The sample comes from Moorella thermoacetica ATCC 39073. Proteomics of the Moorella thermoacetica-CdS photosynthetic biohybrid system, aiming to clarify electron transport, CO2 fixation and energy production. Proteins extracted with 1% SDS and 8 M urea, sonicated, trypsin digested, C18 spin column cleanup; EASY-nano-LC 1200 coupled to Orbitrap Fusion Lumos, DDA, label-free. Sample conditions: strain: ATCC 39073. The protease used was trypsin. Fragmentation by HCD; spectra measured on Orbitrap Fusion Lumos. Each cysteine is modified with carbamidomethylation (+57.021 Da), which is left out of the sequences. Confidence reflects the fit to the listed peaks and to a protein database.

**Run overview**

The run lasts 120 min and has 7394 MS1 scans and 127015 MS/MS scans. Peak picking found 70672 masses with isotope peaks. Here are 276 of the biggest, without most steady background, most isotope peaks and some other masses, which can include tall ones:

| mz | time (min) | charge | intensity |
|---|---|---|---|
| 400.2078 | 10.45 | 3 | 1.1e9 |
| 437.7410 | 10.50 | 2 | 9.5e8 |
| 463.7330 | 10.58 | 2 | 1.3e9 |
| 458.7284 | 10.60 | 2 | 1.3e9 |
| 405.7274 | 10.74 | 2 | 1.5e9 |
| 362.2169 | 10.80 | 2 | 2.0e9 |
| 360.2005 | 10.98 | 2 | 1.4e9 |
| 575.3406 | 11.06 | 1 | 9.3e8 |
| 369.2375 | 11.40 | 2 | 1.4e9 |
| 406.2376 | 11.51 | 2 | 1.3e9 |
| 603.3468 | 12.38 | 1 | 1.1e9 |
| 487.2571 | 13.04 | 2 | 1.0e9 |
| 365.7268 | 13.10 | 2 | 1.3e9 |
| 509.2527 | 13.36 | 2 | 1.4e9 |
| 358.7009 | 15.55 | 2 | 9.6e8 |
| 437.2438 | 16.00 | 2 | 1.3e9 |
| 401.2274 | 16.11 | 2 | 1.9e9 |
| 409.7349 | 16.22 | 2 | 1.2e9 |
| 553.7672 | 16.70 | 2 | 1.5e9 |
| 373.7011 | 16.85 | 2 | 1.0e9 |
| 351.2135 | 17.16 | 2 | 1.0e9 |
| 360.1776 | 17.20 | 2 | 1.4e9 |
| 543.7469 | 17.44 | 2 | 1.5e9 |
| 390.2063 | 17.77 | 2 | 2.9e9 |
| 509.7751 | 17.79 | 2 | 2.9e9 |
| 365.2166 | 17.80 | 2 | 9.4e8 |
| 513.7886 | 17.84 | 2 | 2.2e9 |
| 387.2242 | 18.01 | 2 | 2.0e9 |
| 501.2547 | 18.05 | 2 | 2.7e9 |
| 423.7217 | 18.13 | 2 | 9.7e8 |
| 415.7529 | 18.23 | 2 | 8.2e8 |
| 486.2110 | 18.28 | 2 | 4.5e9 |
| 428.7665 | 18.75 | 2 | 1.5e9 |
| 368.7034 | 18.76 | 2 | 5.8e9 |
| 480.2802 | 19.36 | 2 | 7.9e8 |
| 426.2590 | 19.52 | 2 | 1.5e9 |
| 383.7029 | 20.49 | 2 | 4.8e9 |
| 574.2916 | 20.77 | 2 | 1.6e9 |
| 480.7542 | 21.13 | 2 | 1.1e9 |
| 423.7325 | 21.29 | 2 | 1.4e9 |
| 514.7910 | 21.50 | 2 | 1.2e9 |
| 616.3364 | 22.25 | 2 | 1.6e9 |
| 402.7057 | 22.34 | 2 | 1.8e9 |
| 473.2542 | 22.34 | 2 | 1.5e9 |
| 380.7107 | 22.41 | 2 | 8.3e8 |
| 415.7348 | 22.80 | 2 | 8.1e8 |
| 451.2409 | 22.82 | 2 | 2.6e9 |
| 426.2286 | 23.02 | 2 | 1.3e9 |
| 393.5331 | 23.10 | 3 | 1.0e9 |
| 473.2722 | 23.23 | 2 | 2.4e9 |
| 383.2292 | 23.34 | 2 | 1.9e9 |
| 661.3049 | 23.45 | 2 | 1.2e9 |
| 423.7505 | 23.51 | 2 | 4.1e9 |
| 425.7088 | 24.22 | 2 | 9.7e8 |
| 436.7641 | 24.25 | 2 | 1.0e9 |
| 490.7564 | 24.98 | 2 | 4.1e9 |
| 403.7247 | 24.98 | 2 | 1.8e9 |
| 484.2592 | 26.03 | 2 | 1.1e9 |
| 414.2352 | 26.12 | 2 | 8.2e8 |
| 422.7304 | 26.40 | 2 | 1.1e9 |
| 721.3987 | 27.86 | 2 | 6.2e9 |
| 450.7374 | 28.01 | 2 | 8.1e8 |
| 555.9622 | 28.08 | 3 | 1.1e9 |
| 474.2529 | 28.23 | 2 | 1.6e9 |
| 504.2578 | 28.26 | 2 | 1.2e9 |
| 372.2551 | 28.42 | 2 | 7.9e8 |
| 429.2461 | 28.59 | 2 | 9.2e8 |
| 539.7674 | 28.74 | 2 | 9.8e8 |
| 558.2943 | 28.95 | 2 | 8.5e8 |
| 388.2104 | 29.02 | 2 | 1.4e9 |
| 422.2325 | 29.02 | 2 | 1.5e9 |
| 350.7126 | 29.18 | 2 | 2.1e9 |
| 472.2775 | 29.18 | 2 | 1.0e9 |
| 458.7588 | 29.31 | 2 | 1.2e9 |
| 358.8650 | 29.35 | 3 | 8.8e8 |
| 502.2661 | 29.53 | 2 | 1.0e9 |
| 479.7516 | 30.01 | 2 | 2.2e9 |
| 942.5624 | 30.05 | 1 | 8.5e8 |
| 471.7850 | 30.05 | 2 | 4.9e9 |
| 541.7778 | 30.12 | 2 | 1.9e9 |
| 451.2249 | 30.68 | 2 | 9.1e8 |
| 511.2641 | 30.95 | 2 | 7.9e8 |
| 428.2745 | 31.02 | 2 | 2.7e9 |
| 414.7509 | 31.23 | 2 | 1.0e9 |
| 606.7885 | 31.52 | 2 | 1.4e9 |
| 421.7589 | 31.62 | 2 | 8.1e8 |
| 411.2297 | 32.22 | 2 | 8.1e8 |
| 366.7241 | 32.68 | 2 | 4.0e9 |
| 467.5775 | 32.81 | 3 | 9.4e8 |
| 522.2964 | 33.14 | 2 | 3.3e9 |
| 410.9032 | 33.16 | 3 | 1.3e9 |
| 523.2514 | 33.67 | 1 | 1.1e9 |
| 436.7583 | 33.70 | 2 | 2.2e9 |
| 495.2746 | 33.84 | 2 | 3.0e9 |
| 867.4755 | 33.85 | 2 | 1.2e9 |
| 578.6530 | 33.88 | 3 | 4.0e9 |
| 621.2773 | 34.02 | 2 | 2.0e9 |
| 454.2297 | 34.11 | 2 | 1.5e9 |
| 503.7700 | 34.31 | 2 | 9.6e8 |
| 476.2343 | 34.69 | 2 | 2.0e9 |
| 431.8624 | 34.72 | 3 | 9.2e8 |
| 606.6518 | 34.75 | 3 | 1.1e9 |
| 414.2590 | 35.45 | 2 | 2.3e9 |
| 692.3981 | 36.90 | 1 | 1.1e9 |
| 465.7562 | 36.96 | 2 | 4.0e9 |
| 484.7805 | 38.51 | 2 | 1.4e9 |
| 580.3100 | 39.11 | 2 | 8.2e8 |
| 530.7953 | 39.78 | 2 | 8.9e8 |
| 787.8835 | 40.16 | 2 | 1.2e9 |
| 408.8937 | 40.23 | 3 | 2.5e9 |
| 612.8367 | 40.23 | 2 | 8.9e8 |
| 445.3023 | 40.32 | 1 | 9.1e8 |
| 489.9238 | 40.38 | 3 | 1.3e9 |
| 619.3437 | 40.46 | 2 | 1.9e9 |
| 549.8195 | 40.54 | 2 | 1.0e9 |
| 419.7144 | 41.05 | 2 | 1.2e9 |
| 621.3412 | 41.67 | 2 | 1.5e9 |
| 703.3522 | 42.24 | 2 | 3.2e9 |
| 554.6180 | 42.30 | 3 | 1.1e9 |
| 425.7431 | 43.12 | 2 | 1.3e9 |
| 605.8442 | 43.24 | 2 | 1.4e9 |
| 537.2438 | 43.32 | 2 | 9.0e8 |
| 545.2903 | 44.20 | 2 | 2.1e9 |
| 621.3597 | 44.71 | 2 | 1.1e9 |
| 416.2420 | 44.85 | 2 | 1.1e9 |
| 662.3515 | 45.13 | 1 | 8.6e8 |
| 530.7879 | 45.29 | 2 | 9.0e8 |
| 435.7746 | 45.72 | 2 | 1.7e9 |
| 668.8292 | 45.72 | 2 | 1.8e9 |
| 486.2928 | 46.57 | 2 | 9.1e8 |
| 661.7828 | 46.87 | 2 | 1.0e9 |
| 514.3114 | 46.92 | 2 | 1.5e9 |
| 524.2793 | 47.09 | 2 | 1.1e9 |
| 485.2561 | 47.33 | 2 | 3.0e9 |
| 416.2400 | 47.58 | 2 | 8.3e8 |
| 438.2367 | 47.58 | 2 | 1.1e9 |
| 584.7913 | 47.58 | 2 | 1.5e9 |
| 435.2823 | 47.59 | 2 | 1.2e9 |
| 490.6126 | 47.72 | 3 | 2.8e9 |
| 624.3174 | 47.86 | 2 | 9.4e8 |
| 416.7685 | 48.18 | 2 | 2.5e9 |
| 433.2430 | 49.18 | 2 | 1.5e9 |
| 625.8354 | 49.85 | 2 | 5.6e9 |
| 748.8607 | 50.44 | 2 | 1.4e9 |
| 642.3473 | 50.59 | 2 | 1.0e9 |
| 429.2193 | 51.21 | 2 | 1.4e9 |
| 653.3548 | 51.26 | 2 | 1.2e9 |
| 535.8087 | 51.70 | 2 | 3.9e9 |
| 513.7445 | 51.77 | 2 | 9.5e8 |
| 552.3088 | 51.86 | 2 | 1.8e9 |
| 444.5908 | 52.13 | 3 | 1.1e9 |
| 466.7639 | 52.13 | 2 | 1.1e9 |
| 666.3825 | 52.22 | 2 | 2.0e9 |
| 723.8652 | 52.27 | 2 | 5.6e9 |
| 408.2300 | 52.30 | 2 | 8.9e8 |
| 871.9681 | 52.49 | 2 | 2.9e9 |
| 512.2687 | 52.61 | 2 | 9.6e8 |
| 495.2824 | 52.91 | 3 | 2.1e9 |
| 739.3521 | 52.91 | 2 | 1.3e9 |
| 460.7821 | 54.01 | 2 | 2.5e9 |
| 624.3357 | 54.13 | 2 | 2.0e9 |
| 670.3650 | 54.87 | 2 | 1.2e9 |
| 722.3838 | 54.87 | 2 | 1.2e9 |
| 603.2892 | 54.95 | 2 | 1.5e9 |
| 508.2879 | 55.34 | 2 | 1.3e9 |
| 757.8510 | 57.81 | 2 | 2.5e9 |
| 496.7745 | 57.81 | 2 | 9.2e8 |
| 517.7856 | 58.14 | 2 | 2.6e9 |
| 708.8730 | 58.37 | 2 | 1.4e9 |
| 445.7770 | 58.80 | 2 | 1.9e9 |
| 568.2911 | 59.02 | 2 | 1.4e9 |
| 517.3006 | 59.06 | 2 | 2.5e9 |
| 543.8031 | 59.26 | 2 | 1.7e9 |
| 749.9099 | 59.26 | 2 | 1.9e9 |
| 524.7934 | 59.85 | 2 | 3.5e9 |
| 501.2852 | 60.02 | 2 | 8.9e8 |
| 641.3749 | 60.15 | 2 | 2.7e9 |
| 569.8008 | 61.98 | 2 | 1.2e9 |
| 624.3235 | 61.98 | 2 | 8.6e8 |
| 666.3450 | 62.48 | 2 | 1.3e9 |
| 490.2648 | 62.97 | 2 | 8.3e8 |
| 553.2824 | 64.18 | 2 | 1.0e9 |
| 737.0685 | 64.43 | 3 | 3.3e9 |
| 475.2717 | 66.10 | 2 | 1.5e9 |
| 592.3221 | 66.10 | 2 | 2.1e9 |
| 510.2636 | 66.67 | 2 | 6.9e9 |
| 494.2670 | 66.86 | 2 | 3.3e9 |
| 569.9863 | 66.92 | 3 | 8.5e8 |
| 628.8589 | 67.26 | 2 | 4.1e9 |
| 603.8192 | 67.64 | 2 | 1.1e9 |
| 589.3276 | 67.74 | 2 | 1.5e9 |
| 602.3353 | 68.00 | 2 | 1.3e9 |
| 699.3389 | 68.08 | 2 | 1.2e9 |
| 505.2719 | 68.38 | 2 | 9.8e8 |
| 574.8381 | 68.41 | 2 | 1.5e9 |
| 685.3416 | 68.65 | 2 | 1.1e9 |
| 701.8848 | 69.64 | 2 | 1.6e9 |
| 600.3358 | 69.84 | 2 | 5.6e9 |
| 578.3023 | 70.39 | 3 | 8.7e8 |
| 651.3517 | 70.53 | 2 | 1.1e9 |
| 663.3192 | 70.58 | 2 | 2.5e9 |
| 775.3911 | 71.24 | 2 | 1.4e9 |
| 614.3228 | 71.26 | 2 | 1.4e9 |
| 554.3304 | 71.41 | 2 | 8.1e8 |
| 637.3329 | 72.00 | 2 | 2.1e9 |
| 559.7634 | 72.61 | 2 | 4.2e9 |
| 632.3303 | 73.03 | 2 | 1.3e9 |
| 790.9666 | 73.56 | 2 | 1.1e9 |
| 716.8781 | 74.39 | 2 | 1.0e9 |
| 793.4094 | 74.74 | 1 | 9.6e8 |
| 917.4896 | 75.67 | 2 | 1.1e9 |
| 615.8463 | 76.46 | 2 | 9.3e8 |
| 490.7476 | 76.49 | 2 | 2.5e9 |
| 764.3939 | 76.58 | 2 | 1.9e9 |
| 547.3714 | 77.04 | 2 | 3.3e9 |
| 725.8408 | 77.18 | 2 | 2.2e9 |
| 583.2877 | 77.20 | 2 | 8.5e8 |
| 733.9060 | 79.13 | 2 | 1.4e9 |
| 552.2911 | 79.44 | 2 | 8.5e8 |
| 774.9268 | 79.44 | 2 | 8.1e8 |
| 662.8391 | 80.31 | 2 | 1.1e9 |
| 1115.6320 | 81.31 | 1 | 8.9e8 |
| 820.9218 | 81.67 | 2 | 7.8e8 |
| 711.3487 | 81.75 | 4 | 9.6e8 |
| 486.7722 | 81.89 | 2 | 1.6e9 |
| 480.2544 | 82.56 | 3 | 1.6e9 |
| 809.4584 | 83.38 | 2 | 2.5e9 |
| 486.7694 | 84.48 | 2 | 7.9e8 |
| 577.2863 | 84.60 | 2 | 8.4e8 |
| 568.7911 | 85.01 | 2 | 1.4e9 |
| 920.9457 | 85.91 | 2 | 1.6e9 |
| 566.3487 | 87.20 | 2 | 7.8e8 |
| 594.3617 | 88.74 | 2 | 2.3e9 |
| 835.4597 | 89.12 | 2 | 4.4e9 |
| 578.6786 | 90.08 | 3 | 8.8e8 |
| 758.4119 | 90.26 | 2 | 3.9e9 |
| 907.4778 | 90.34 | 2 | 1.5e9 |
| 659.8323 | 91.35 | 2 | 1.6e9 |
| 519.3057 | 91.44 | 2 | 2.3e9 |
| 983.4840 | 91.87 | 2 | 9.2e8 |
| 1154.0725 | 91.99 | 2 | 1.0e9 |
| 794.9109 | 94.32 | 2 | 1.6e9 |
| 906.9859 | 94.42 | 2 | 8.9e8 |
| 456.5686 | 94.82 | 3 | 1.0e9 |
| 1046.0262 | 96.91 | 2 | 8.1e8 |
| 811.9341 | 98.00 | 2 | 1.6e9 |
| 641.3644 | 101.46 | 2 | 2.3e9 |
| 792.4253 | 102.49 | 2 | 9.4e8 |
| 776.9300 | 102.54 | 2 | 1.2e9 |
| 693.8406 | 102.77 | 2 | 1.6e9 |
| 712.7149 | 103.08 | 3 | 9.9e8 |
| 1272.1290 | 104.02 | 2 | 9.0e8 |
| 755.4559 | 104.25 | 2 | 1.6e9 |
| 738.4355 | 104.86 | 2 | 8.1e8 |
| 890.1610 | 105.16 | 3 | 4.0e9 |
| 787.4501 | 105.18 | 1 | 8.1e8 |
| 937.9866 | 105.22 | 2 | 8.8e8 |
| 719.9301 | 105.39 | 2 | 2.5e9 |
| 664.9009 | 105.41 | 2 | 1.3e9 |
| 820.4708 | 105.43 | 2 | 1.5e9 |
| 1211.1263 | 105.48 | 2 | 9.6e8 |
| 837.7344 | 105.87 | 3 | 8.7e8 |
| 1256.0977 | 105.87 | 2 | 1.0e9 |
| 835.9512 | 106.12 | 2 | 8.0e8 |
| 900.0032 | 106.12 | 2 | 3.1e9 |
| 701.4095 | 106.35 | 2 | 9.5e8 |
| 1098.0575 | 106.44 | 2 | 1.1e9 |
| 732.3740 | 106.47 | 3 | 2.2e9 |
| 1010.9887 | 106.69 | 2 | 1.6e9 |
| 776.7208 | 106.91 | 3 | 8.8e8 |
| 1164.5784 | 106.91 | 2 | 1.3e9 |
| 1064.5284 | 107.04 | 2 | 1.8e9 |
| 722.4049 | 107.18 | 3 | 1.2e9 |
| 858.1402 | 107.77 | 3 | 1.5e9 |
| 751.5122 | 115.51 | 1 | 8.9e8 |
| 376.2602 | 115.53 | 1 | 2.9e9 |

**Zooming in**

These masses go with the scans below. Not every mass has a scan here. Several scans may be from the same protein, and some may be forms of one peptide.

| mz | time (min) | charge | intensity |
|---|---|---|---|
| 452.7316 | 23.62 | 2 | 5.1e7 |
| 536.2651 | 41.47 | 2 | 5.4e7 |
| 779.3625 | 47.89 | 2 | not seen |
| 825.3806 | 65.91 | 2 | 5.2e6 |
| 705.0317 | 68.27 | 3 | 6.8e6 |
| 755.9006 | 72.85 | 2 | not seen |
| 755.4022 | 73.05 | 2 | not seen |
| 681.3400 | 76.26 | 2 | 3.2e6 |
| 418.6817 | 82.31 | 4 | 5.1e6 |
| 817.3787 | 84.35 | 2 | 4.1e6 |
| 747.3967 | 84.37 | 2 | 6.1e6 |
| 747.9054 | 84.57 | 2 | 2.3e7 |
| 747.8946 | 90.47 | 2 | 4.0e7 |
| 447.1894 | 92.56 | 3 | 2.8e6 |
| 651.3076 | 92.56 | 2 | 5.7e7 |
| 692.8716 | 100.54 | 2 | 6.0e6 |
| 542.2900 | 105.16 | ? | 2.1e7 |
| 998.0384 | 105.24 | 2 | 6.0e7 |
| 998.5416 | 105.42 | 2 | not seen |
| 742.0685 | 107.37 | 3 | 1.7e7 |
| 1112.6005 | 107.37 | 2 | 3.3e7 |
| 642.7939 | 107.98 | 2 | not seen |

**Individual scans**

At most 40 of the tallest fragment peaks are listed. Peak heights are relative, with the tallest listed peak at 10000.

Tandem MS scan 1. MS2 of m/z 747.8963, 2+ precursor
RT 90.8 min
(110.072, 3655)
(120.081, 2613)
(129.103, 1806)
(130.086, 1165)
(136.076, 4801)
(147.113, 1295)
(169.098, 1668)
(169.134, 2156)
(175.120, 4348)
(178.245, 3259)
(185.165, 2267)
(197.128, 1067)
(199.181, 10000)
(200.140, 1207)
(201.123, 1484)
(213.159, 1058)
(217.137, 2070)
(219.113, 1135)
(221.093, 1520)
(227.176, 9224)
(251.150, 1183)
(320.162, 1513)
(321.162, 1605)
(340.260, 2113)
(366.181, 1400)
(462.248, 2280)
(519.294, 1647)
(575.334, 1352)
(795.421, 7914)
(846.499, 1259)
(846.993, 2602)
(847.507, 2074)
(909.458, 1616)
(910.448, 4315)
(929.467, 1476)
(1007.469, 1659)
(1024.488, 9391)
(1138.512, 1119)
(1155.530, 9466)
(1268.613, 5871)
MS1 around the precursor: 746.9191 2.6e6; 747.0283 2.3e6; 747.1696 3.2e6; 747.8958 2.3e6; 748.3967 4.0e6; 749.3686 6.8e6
Putative peptide: IIIMNN(+0.98)GYLGMVR
Assignment confidence: very strong, 98%
Runners-up: none
Protein: Acetolactate synthase (Moth_2258, Q2RG94)
Explained peaks: 199.18 a2 | 1155.53 y10 | 1024.49 y9 | 227.18 b2 | 795.42 y7 | 1268.61 y11 | 136.08 imm Y | 175.12 y1 | 910.45 y8 | 462.25 y4 | 340.26 b3 | 1007.47 y9-NH3 | 221.09 internal GY | 575.33 y5 | 1138.51 y10-NH3

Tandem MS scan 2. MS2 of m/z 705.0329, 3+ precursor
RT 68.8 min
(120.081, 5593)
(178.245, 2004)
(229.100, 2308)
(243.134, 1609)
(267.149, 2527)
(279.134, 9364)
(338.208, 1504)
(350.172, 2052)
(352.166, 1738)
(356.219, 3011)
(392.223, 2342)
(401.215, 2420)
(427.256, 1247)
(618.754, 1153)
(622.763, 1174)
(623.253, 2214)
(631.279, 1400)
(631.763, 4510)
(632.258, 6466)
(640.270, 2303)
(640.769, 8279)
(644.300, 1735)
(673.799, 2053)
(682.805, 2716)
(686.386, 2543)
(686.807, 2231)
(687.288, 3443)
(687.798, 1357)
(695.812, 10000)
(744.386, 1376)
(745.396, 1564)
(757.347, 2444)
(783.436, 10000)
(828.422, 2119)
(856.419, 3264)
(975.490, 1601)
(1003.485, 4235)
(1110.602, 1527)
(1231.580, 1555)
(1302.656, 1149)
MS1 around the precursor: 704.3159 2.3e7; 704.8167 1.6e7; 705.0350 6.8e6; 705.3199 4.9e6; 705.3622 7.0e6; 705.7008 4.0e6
Putative peptide: IDREENVFPMVPPGGTLNK
Assignment confidence: strong, 90%
Runners-up: none
Protein: Acetolactate synthase (Moth_2258, Q2RG94)
Explained peaks: 783.44 y8 | 120.08 imm F | 1003.49 b8 | 856.42 b7 | 686.39 y7 | 757.35 b6 | 392.22 y8^2 | 828.42 a7 | 975.49 a8 | 1231.58 b10 | 1110.60 y11

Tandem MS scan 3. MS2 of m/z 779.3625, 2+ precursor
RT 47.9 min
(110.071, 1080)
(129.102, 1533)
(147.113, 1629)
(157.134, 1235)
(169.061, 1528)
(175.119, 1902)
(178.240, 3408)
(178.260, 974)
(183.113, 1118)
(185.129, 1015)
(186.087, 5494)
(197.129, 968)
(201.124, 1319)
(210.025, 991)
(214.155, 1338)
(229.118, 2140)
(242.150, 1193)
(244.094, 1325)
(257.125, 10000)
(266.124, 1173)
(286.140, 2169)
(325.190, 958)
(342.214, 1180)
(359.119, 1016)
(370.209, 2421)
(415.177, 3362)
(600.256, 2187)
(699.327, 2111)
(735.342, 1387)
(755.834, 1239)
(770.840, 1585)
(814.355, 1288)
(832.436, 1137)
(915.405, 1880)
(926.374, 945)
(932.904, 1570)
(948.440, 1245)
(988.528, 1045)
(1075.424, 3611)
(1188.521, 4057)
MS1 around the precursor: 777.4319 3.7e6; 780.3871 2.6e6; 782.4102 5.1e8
Putative peptide: GQAIICTDVGQHQM
Assignment confidence: very strong, 99%
Runners-up: none
Protein: Acetolactate synthase (Moth_2258, Q2RG94)
Explained peaks: 257.13 b3 | 186.09 b2 | 1188.52 y10 | 1075.42 y9 | 415.18 y3 | 370.21 b4 | 600.26 y5 | 699.33 y6 | 915.41 y8 | 770.84 p-NH3^2 | 169.06 b2-NH3 | 814.36 y7 | 157.13 internal AI-CO | 342.21 a4 | 266.12 internal QH | 110.07 imm H | 185.13 internal AI

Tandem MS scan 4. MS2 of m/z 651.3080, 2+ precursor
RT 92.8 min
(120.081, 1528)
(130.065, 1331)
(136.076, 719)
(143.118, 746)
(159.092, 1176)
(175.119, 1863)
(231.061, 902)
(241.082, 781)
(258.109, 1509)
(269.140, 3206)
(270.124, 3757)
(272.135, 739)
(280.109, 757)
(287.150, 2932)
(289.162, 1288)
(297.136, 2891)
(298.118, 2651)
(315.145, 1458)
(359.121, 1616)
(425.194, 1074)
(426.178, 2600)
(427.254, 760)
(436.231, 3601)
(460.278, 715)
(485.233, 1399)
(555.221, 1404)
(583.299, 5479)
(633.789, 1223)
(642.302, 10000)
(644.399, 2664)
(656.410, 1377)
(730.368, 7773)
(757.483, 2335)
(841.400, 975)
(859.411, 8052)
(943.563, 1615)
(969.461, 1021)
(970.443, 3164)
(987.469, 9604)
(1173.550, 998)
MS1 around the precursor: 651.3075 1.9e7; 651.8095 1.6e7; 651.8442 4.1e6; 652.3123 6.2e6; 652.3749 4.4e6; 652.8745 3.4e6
Putative peptide: QWQEFFFNR
Assignment confidence: very strong, 99%
Runners-up: none
Protein: Acetolactate synthase (Moth_2258, Q2RG94)
Explained peaks: 642.30 p-H2O^2 | 987.47 y7 | 859.41 y6 | 730.37 y5 | 583.30 y4 | 436.23 y3 | 970.44 y7-NH3 | 287.15 a2 | 297.14 b2-H2O | 298.12 b2-NH3 | 426.18 b3-NH3 | 175.12 y1 | 120.08 imm F | 258.11 internal QE | 315.15 b2 | 555.22 b4-NH3 | 485.23 y7-H2O^2 | 289.16 y2 | 159.09 imm W | 425.19 b3-H2O | 969.46 y7-H2O | 1173.55 y8 | 841.40 y6-H2O | 272.14 y2-NH3
Likely co-fragmented peptide: DDQWIAIELAK/2 at m/z 651.34, with 231.06 b2 | 359.12 b3 | 460.28 y4 | 644.40 y6 | 757.48 y7 | 943.56 y8

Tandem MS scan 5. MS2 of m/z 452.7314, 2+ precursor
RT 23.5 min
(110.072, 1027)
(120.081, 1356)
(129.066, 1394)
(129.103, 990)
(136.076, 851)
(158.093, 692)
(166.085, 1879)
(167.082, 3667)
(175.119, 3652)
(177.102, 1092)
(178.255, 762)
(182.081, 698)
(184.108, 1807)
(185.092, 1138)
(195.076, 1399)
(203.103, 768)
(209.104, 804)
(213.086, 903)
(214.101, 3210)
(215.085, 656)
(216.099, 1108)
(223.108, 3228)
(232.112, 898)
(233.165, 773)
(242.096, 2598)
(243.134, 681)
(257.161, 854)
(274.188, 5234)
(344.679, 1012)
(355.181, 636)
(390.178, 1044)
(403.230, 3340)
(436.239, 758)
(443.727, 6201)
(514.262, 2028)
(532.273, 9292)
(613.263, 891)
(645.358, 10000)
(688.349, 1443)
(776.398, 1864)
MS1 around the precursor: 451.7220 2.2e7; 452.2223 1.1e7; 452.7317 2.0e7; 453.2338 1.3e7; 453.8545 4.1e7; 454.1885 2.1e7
Putative peptide: QLMDIER
Assignment confidence: very weak, 20%
Runners-up: QLMDLER (very weak, 20%); QMLDIER (very weak, 15%); something unlisted (weak, 45%)
Protein: Flagellar hook-associated protein 2 (Moth_0765, Q2RKF6), if the peptide is right
Explained peaks, taking the likeliest candidate: 532.27 y4 | 443.73 p-H2O^2 | 175.12 y1 | 514.26 y4-H2O | 776.40 y6 | 158.09 y1-NH3 | 355.18 b3-H2O

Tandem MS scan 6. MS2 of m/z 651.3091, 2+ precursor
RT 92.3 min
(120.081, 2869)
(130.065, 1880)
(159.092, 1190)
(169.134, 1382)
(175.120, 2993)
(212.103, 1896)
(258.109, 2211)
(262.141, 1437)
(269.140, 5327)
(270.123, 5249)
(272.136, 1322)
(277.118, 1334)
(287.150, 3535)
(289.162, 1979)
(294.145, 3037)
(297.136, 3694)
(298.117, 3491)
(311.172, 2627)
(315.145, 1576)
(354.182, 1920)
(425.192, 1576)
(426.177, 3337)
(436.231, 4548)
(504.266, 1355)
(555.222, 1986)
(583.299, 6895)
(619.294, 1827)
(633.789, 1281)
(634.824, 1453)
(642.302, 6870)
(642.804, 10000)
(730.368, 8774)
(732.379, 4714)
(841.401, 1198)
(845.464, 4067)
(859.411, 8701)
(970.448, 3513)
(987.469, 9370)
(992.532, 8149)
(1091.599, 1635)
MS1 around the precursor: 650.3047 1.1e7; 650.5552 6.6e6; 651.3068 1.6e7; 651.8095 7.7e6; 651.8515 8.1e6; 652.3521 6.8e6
The same precursor as scan 4. Recurring here: that scan's b2, y1, y2, y3, y4, y5, y6 and y7.
Putative peptide: QWQEFFFNR
Assignment confidence: very strong, 99%
Runners-up: none
Protein: Acetolactate synthase (Moth_2258, Q2RG94)
Explained peaks: 642.80 p-H2O^2 isotope | 987.47 y7 | 730.37 y5 | 859.41 y6 | 583.30 y4 | 642.30 p-H2O^2 | 436.23 y3 | 297.14 b2-H2O | 287.15 a2 | 970.45 y7-NH3 | 298.12 b2-NH3 | 426.18 b3-NH3 | 175.12 y1 | 120.08 imm F | 258.11 internal QE | 555.22 b4-NH3 | 289.16 y2 | 315.15 b2 | 425.19 b3-H2O | 277.12 internal EF | 272.14 y2-NH3 | 841.40 y6-H2O | 159.09 imm W
Likely co-fragmented peptide: NPVFLLDEIDK/2 at m/z 651.85, with 212.10 b2 | 262.14 y2 | 311.17 b3 | 504.27 y4 | 619.29 y5 | 732.38 y6 | 845.46 y7 | 992.53 y8 | 1091.60 y9

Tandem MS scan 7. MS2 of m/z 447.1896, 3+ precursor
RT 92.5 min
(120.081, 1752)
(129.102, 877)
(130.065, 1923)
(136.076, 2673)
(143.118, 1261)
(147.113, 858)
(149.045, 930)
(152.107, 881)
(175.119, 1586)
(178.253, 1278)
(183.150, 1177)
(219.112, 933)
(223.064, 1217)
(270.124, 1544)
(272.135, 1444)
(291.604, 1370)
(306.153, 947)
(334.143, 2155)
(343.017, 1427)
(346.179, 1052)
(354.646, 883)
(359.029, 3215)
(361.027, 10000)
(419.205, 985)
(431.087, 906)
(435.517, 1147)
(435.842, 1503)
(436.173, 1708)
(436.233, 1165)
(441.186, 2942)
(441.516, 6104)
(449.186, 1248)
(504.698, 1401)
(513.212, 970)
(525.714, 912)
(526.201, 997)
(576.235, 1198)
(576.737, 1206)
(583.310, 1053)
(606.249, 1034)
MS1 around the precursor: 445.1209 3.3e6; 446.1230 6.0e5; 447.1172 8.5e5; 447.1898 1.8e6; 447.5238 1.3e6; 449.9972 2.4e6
Compared with scan 6, the neutral mass is about 37.94 Da heavier. Recurring here: scan 6's y1, y3 and y4.
Putative peptide: QWQEFFFNR plus a calcium ion in place of two protons (+37.947 Da), site not determined
Assignment confidence: strong, 90%
Runners-up: none
Protein: Acetolactate synthase (Moth_2258, Q2RG94)
Explained peaks: 441.52 p-NH3^3 | 441.19 p-H2O^3 | 120.08 imm F | 175.12 y1 | 272.14 y2-NH3 | 504.70 y7-NH3^2 | 449.19 y6^2 | 436.23 y3 | 583.31 y4 | 606.25 y8^2 | 419.21 y3-NH3 | 513.21 y7^2

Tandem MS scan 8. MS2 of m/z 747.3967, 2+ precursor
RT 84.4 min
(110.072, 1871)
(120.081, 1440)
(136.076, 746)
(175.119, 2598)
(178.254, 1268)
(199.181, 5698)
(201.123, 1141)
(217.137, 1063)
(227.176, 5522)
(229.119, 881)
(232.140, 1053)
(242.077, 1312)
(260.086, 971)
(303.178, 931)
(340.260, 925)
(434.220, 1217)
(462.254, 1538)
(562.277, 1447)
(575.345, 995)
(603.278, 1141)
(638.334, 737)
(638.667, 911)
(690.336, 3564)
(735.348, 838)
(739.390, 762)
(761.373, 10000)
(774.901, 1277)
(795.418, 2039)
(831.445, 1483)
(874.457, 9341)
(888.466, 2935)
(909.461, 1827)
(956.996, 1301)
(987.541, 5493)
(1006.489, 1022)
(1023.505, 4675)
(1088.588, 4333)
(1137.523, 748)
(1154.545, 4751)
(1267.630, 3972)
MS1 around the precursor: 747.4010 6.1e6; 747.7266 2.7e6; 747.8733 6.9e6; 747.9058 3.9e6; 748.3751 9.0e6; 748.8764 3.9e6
Relative to scan 1, the neutral mass is about 1.00 Da lighter. The peaks in common include that scan's b2, b3, y1, y4 and y7. Moved by the same mass: that scan's y8 to 909.46, y9 to 1023.51, y10 to 1154.55, y11 to 1267.63.
Putative peptide: IIIMNNGYLGMVR
Assignment confidence: strong, 90%
Runners-up: none
Protein: Acetolactate synthase (Moth_2258, Q2RG94)
Explained peaks: 199.18 a2 | 227.18 b2 | 1154.55 y10 | 1023.51 y9 | 1267.63 y11 | 175.12 y1 | 795.42 y7 | 909.46 y8 | 462.25 y4 | 340.26 b3 | 1137.52 y10-NH3 | 136.08 imm Y
Likely co-fragmented peptide: GSDFTLLAQQMAGR/2 at m/z 747.87, with 232.14 y2 | 260.09 b3 | 303.18 y3 | 434.22 y4 | 562.28 y5 | 690.34 y6 | 761.37 y7 | 874.46 y8 | 987.54 y9 | 1088.59 y10

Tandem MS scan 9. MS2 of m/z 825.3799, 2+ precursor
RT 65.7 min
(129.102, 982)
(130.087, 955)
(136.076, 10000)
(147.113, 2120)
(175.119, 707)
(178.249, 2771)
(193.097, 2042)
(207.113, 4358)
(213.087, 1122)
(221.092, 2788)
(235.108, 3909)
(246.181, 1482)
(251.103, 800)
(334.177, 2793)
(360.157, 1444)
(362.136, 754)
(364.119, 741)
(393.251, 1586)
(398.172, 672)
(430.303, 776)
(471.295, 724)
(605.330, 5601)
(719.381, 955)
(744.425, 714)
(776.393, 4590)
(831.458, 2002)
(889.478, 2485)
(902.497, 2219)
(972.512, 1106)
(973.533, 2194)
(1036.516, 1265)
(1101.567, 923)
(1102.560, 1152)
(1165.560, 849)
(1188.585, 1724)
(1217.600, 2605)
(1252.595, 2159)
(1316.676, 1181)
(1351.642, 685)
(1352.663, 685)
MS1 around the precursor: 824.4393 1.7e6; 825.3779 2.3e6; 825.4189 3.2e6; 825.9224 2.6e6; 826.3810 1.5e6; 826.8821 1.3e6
Putative peptide: YAYSEM(+15.99)LGNPDFVK
Assignment confidence: very strong, 99%
Runners-up: none
Protein: Acetolactate synthase (Moth_2258, Q2RG94)
Explained peaks: 136.08 imm Y | 605.33 y5 | 776.39 y7 | 207.11 a2 | 235.11 b2 | 889.48 y8 | 1252.60 y11 | 147.11 y1 | 1188.59 y11-CH4SO | 393.25 y3 | 246.18 y2 | 360.16 internal PDF | 1036.52 y9 | 1102.56 y10-CH4SO isotope | 213.09 internal PD | 972.51 y9-CH4SO | 129.10 y1-H2O | 130.09 y1-NH3 | 719.38 y6 | 1101.57 y10-CH4SO | 1165.56 y10 | 251.10 internal YS | 364.12 internal SEM(+15.99) | 398.17 b3
Likely co-fragmented peptide: GYLVDEAASGQEALVK/2 at m/z 825.42, with 221.09 b2 | 334.18 b3 | 430.30 y4 | 744.43 y7 | 831.46 y8 | 902.50 y9 | 973.53 y10 | 1217.60 y12 | 1316.68 y13

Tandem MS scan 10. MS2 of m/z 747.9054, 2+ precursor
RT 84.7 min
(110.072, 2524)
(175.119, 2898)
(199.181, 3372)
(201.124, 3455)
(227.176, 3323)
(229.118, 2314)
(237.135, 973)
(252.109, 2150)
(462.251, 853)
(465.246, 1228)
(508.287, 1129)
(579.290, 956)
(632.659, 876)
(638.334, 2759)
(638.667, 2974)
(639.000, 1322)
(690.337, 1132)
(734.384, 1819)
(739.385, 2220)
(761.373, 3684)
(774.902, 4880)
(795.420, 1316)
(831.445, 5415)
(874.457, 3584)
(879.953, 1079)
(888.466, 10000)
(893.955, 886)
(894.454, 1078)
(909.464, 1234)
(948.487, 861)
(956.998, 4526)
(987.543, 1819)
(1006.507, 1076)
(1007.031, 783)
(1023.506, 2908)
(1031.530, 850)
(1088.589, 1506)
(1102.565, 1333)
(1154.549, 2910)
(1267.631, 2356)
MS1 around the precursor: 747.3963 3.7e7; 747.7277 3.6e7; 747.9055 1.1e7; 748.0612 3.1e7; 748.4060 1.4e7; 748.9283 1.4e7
Putative peptide: IIIMNNGYLGMVR with an M+1 precursor
Assignment confidence: very strong, 99%
Runners-up: none
Protein: Acetolactate synthase (Moth_2258, Q2RG94)
Explained peaks: 199.18 a2 | 227.18 b2 | 1154.55 y10 | 1023.51 y9 | 175.12 y1 | 1267.63 y11 | 739.39 b7-NH3 | 795.42 y7 | 909.46 y8 | 462.25 y4

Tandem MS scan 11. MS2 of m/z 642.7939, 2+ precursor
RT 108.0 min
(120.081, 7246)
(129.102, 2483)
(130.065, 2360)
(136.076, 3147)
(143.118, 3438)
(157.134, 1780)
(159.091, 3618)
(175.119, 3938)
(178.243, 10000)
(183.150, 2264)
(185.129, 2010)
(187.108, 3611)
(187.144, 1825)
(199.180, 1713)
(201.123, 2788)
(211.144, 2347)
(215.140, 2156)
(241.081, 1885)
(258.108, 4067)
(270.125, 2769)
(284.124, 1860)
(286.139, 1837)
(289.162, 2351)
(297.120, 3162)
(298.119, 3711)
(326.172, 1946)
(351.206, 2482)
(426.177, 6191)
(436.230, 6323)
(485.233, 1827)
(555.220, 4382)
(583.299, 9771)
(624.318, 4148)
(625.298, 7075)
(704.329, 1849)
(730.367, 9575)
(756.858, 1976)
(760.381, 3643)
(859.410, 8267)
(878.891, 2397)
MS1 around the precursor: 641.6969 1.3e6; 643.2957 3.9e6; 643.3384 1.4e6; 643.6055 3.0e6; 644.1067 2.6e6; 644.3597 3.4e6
Relative to scan 4, this peptide measures about 17.03 Da lighter. The peaks in common include that scan's y1, y2, y3, y4, y5 and y6. Moved by the same mass: scan 4's b2 to 298.12.
Putative peptide: (-17.03)-QWQEFFFNR
Assignment confidence: very strong, 99%
Runners-up: none
Protein: Acetolactate synthase (Moth_2258, Q2RG94)
Explained peaks: 583.30 y4 | 730.37 y5 | 859.41 y6 | 120.08 imm F | 436.23 y3 | 426.18 b3 | 555.22 b4 | 258.11 internal QE | 175.12 y1 | 298.12 b2 | 159.09 imm W | 270.13 a2 | 289.16 y2 | 485.23 y7-H2O^2

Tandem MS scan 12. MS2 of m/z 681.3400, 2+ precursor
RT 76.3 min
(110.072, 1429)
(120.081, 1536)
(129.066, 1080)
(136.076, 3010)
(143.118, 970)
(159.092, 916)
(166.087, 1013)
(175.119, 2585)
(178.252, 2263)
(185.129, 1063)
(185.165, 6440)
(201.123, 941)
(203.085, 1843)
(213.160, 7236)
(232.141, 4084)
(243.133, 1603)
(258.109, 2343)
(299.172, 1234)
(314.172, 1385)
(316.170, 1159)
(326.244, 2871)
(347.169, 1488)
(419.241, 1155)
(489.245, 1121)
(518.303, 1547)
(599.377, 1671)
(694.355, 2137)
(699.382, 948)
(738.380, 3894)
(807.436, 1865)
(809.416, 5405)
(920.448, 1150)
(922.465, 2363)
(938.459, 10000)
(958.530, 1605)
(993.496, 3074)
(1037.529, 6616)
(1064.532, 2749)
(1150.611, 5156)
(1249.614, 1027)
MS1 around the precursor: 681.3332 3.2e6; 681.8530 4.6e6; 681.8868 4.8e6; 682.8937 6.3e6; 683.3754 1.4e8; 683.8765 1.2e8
Putative peptide: unknown
Some peaks fit a peptide that may have been co-isolated: VLLVEAGYTLER/2 at m/z 681.89, with 175.12 y1 | 213.16 b2 | 326.24 b3 | 738.38 y6 | 809.42 y7 | 938.46 y8 | 1037.53 y9 | 1150.61 y10

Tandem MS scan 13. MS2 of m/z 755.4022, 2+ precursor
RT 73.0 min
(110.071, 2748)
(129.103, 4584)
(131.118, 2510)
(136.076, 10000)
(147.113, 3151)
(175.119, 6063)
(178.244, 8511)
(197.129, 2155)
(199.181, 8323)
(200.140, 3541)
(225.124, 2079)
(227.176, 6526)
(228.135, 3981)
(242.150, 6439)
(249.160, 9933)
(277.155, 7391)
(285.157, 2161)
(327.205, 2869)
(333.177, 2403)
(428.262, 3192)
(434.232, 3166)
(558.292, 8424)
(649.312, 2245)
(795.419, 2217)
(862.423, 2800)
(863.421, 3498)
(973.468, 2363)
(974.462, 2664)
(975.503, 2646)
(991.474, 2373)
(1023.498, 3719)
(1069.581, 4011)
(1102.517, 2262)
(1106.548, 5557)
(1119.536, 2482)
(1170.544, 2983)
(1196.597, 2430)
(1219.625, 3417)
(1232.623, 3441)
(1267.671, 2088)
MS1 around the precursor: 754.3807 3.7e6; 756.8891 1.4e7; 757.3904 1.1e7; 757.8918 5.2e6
Against scan 8, this peptide measures about 16.01 Da heavier. Shared peaks include scan 8's b2, y1, y7 and y9. Shifted by that mass: that scan's y10 to 1170.54.
Putative peptide: IIIM(+15.99)NNGYLGMVR
Assignment confidence: strong, 90%
Runners-up: none
Protein: Acetolactate synthase (Moth_2258, Q2RG94)
Explained peaks: 136.08 imm Y | 199.18 a2 | 227.18 b2 | 175.12 y1 | 1106.55 y10-CH4SO | 1023.50 y9 | 1219.63 y11-CH4SO | 1170.54 y10 | 795.42 y7

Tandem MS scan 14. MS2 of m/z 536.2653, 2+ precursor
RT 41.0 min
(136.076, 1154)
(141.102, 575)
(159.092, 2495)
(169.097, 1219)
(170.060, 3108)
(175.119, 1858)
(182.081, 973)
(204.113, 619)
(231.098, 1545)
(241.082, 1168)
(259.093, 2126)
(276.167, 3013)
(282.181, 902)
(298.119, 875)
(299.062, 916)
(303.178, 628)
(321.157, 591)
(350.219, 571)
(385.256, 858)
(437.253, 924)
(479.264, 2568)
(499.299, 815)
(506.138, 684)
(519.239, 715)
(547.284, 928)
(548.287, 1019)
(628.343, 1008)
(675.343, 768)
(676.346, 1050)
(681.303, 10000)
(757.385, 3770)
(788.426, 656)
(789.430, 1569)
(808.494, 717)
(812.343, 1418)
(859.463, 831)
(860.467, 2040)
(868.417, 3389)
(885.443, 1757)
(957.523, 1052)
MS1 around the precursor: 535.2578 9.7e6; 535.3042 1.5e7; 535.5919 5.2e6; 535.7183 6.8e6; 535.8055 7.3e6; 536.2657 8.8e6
Putative peptide: WQEENPLR
Assignment confidence: very strong, 99%
Runners-up: none
Protein: Acetolactate synthase (Moth_2258, Q2RG94)
Explained peaks: 757.39 y6 | 868.42 y7-NH3 | 159.09 imm W | 175.12 y1 | 885.44 y7 | 628.34 y5 | 298.12 b2-NH3 | 385.26 y3 | 499.30 y4
Likely co-fragmented peptide: IPALQGVDTR/2 at m/z 535.30, with 276.17 y2 | 282.18 b3 | 547.28 y5 | 675.34 y6 | 788.43 y7 | 859.46 y8

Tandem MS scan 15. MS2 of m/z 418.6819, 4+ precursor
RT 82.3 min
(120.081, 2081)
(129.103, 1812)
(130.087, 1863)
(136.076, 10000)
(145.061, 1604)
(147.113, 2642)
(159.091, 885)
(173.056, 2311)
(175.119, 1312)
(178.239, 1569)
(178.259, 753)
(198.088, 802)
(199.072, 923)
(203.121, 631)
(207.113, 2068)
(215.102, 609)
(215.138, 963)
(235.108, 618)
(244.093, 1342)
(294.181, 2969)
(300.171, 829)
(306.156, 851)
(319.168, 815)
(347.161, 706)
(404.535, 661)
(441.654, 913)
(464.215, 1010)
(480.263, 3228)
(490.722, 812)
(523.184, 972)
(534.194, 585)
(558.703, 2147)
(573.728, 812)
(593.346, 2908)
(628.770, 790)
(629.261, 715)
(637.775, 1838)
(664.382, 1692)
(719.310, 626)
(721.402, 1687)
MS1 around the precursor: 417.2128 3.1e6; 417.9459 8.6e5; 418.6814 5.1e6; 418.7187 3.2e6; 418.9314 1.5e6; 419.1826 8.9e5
Putative peptide: YAYSEMLGNPDFVK with a calcium ion in place of two protons (+37.947 Da); the site is not settled
Assignment confidence: weak, 40%
Runners-up: something unlisted (weak, 60%)
Protein: Acetolactate synthase (Moth_2258, Q2RG94), if the peptide is right
Explained peaks: 136.08 imm Y | 147.11 y1 | 120.08 imm F | 207.11 a2 | 130.09 y1-NH3 | 637.78 y11^2 | 129.10 y1-H2O | 464.22 y8^2 | 628.77 y11-H2O^2 | 629.26 y11-NH3^2 | 719.31 y12^2 | 235.11 b2

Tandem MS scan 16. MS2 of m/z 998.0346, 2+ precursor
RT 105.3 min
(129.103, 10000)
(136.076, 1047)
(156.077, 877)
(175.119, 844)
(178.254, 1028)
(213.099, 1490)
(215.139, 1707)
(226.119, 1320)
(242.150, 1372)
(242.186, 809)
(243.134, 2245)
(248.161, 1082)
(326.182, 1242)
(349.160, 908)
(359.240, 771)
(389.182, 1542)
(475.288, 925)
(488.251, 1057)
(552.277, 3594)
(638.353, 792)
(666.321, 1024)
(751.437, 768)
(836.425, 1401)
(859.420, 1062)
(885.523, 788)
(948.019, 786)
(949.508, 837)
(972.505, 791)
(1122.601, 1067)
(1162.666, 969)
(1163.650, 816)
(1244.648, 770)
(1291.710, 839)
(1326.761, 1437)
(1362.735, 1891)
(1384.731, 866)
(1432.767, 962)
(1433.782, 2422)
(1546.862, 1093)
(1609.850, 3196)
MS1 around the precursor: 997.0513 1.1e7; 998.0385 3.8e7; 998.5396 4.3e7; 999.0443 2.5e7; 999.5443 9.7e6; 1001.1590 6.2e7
Putative peptide: SGLKPQYVLEELYNLTK
Assignment confidence: strong, 90%
Runners-up: none
Protein: Acetolactate synthase (Moth_2258, Q2RG94)
Explained peaks: 129.10 y1-H2O | 1609.85 y13 | 248.16 y2 | 1122.60 y9 | 136.08 imm Y | 475.29 y4 | 1384.73 y11 | 638.35 y5 | 1244.65 b11 | 751.44 y6

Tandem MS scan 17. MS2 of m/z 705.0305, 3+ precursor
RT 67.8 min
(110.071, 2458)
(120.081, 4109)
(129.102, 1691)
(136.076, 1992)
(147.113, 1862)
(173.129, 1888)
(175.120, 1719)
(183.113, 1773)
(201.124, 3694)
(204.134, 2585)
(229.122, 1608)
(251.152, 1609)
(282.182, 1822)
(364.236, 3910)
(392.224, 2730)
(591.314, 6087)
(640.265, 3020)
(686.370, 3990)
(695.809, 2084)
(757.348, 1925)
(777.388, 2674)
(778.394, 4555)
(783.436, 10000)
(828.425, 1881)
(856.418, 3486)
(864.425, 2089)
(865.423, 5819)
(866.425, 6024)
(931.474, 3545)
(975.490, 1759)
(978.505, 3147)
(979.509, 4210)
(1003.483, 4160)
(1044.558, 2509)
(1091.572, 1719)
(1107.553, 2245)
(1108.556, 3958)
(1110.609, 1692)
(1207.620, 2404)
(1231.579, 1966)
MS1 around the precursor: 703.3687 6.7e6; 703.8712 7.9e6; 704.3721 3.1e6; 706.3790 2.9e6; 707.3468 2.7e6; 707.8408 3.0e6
Same precursor as scan 2. Shared peaks include that scan's b6, b7, b8, b10, y8, y8^2 and y11.
Putative peptide: IDREENVFPMVPPGGTLNK
Assignment confidence: strong, 90%
Runners-up: none
Protein: Acetolactate synthase (Moth_2258, Q2RG94)
Explained peaks: 783.44 y8 | 1003.48 b8 | 120.08 imm F | 201.12 a2 | 856.42 b7 | 392.22 y8^2 | 1231.58 b10 | 757.35 b6 | 828.43 a7 | 147.11 y1 | 975.49 a8 | 1110.61 y11 | 129.10 y1-H2O | 229.12 b2

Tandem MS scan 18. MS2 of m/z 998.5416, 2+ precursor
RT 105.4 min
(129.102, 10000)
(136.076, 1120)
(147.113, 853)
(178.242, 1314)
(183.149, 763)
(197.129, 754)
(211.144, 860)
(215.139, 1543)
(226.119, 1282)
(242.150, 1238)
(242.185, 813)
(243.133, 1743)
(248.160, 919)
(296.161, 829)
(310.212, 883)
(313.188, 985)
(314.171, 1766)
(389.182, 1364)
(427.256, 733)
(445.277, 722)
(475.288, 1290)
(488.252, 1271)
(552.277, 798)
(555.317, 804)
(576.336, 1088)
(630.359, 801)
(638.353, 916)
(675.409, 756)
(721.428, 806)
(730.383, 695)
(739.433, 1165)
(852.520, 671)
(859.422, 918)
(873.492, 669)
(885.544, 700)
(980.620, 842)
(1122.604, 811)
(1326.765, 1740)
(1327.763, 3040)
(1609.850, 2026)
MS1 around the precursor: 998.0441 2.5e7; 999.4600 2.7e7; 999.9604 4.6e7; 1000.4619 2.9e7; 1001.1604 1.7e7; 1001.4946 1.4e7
Putative peptide: SGLKPQYVLEELYNLTK with an M+1 precursor
Assignment confidence: strong, 90%
Runners-up: none
Protein: Acetolactate synthase (Moth_2258, Q2RG94)
Explained peaks: 129.10 y1-H2O | 1609.85 y13 | 475.29 y4 | 136.08 imm Y | 248.16 y2 | 638.35 y5 | 147.11 y1 | 1122.60 y9 | 873.49 b8

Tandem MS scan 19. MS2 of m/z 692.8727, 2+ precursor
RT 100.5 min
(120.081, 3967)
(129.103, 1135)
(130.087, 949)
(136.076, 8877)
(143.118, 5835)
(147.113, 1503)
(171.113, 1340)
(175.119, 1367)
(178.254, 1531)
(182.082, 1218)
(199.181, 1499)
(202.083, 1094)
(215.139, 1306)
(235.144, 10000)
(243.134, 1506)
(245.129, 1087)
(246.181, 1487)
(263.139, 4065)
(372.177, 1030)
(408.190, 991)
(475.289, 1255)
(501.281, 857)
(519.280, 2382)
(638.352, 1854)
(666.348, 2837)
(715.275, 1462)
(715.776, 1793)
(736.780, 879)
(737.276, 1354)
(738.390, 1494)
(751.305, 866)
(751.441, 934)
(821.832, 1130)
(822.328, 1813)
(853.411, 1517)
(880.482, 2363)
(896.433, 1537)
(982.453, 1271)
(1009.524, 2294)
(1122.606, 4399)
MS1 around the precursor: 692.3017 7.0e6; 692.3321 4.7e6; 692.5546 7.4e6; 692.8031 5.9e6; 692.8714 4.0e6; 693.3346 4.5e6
Relative to scan 16, the neutral mass is about 610.32 Da lighter. Shared peaks include scan 16's y4, y5, y6 and y9.
Putative peptide: YVLEELYNLTK
Assignment confidence: very strong, 99%
Runners-up: none
Protein: Acetolactate synthase (Moth_2258, Q2RG94)
Explained peaks: 235.14 a2 | 136.08 imm Y | 1122.61 y9 | 263.14 b2 | 880.48 y7 | 1009.52 y8 | 638.35 y5 | 243.13 internal LE | 147.11 y1 | 215.14 internal LT | 475.29 y4 | 129.10 y1-H2O | 245.13 b2-H2O | 372.18 internal LEE | 130.09 y1-NH3 | 751.44 y6

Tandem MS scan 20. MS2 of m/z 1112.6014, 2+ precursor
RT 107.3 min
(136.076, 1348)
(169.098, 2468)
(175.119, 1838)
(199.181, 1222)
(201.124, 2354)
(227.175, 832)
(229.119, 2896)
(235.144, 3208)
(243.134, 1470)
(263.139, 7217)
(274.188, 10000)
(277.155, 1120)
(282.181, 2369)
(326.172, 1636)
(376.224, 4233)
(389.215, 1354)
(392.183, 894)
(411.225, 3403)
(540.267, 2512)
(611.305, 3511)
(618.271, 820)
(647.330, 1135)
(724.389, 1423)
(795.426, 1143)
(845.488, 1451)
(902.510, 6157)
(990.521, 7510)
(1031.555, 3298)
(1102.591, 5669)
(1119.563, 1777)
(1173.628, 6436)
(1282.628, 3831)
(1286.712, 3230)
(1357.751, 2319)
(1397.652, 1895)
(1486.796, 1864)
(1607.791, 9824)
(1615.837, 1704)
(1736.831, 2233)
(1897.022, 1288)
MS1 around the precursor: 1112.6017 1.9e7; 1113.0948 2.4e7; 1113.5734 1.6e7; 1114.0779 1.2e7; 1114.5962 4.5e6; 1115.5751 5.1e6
Putative peptide: EVVPALEEALAAEGPFLVDVR
Assignment confidence: very strong, 99%
Runners-up: none
Protein: Acetolactate synthase (Moth_2258, Q2RG94)
Explained peaks: 274.19 y2 | 1173.63 y11 | 902.51 y8 | 1102.59 y10 | 611.31 internal PALEEA | 411.23 internal PALE | 1031.56 y9 | 1286.71 y12 | 229.12 b2 | 540.27 internal PALEE | 169.10 internal PA | 282.18 internal PAL | 201.12 a2 | 1357.75 y13 | 1486.80 y14 | 175.12 y1 | 1615.84 y15 | 243.13 internal LE | 845.49 y7 | 389.22 y3 | 1897.02 y18

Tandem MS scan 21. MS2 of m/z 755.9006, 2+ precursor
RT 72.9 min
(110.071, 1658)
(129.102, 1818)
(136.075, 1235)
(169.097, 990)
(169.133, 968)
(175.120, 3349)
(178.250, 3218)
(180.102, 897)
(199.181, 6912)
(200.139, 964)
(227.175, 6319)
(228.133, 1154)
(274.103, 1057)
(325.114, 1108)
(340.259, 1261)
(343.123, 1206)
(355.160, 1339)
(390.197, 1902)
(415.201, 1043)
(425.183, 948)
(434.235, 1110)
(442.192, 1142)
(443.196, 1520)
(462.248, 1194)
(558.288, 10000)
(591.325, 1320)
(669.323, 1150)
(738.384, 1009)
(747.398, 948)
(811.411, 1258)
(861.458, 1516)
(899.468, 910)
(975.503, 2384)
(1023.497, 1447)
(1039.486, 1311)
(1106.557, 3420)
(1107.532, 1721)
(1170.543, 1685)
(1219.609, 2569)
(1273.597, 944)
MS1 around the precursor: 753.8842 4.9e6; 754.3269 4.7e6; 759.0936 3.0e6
Putative peptide: IIIMNNGYLGM(+15.99)VR with an M+1 precursor
Assignment confidence: moderate, 75%
Runners-up: IIIM(+15.99)NNGYLGMVR with an M+1 precursor (very weak, 20%)
Protein: Acetolactate synthase (Moth_2258, Q2RG94)
Explained peaks, taking the likeliest candidate: 199.18 a2 | 227.18 b2 | 175.12 y1 | 975.50 y9-CH4SO | 1170.54 y10 | 861.46 y8-CH4SO | 591.33 y5 | 1039.49 y9 | 340.26 b3 | 811.41 y7 | 136.08 imm Y | 738.38 b7-H2O

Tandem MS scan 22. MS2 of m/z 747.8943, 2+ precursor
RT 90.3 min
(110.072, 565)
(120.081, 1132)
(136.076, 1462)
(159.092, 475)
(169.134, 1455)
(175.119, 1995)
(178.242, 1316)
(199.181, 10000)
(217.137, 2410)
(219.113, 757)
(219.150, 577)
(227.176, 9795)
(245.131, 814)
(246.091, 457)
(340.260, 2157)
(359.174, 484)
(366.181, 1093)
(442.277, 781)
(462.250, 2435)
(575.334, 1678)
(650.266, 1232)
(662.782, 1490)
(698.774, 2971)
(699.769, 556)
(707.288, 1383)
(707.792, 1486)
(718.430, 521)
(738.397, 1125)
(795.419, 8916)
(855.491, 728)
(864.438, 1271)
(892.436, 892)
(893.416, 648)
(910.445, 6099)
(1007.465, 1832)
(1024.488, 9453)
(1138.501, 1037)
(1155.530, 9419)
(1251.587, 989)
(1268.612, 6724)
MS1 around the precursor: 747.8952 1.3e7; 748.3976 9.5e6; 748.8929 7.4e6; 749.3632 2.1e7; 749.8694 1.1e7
Same precursor as scan 1. Shared peaks include scan 1's y1, y4, y5, y7, y8, y9, y10 and y11.
Putative peptide: IIIMNN(+0.98)GYLGMVR
Assignment confidence: very strong, 99%
Runners-up: none
Protein: Acetolactate synthase (Moth_2258, Q2RG94)
Explained peaks: 199.18 a2 | 227.18 b2 | 1024.49 y9 | 1155.53 y10 | 795.42 y7 | 1268.61 y11 | 910.45 y8 | 462.25 y4 | 217.14 internal IM-CO | 340.26 b3 | 175.12 y1 | 1007.47 y9-NH3 | 575.33 y5 | 136.08 imm Y | 738.40 y6 | 1138.50 y10-NH3 | 1251.59 y11-NH3 | 245.13 internal IM | 893.42 y8-NH3 | 359.17 internal IMN | 246.09 internal MN

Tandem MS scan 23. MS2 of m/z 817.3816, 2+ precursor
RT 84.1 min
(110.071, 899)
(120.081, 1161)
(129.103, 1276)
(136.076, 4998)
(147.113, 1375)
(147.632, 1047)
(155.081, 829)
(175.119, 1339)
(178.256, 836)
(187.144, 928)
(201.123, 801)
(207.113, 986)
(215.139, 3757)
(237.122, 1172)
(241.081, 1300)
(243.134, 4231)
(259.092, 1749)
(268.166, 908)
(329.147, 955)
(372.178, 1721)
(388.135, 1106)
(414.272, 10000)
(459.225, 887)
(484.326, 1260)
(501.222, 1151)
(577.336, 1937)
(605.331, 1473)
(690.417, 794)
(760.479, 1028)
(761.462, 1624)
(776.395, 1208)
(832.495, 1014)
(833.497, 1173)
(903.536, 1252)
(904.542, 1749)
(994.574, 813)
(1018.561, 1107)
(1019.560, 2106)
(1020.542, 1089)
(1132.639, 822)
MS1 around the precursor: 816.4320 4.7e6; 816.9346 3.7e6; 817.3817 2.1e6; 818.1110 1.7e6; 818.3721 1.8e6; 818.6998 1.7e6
Relative to scan 9, the neutral mass is about 16.00 Da lighter. The peaks in common include that scan's y1, y5 and y7.
Putative peptide: YAYSEMLGNPDFVK
Assignment confidence: weak, 60%
Runners-up: something unlisted (weak, 40%)
Protein: Acetolactate synthase (Moth_2258, Q2RG94), if the peptide is right
Explained peaks: 136.08 imm Y | 605.33 y5 | 147.11 y1 | 129.10 y1-H2O | 776.40 y7 | 120.08 imm F | 207.11 a2
Likely co-fragmented peptide: IEEELDAAALYPGLK/2 at m/z 816.43, with 243.13 b2 | 372.18 b3 | 414.27 y4 | 501.22 b4 | 577.34 y5 | 690.42 y6 | 832.50 y8 | 903.54 y9 | 1018.56 y10

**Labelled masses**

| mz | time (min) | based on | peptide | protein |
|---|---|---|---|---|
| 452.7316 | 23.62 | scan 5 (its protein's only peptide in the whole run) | QLMDIER (only a guess) | Flagellar hook-associated protein 2 (Q2RKF6), if the peptide is right (rests on one peptide) |
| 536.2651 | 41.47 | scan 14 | WQEENPLR | Acetolactate synthase (Q2RG94) |
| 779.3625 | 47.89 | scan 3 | GQAIICTDVGQHQM | Acetolactate synthase (Q2RG94) |
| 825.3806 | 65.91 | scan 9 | YAYSEM(+15.99)LGNPDFVK | Acetolactate synthase (Q2RG94) |
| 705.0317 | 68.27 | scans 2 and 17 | IDREENVFPMVPPGGTLNK | Acetolactate synthase (Q2RG94) |
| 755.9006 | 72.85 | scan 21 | IIIMNNGYLGM(+15.99)VR with an M+1 precursor (site uncertain) | Acetolactate synthase (Q2RG94) |
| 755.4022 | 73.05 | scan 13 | IIIM(+15.99)NNGYLGMVR | Acetolactate synthase (Q2RG94) |
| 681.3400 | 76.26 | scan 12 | unknown | - |
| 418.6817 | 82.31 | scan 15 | YAYSEMLGNPDFVK and a calcium ion in place of two protons (+37.947 Da), position not fixed by the fragments (only a guess) | Acetolactate synthase (Q2RG94), if the peptide is right |
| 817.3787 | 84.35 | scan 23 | YAYSEMLGNPDFVK (uncertain) | Acetolactate synthase (Q2RG94), if the peptide is right |
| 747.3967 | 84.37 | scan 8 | IIIMNNGYLGMVR | Acetolactate synthase (Q2RG94) |
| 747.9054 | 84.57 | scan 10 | IIIMNNGYLGMVR with an M+1 precursor | Acetolactate synthase (Q2RG94) |
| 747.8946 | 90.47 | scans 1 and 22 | IIIMNN(+0.98)GYLGMVR | Acetolactate synthase (Q2RG94) |
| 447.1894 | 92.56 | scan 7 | QWQEFFFNR plus a calcium ion in place of two protons (+37.947 Da), site not determined | Acetolactate synthase (Q2RG94) |
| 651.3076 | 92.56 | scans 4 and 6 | QWQEFFFNR | Acetolactate synthase (Q2RG94) |
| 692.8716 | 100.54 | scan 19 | YVLEELYNLTK | Acetolactate synthase (Q2RG94) |
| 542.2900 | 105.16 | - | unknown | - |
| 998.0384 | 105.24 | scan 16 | SGLKPQYVLEELYNLTK | Acetolactate synthase (Q2RG94) |
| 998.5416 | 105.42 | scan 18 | SGLKPQYVLEELYNLTK with an M+1 precursor | Acetolactate synthase (Q2RG94) |
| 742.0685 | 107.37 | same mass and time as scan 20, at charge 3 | EVVPALEEALAAEGPFLVDVR | Acetolactate synthase (Q2RG94) |
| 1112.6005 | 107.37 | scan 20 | EVVPALEEALAAEGPFLVDVR | Acetolactate synthase (Q2RG94) |
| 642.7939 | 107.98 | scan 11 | (-17.03)-QWQEFFFNR | Acetolactate synthase (Q2RG94) |

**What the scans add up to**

- Scans 1, 2, 3, 4, 6, 7, 8, 9, 10, 11, 13, 14, 16, 17, 18, 19, 20, 21 and 22: 9 peptides of Acetolactate synthase (Moth_2258, Q2RG94). These scans cover residues 358-365, 369-399, 469-490, 492-505 and 522-561 of its 569 residues. Scans 15 and 23 may belong here too.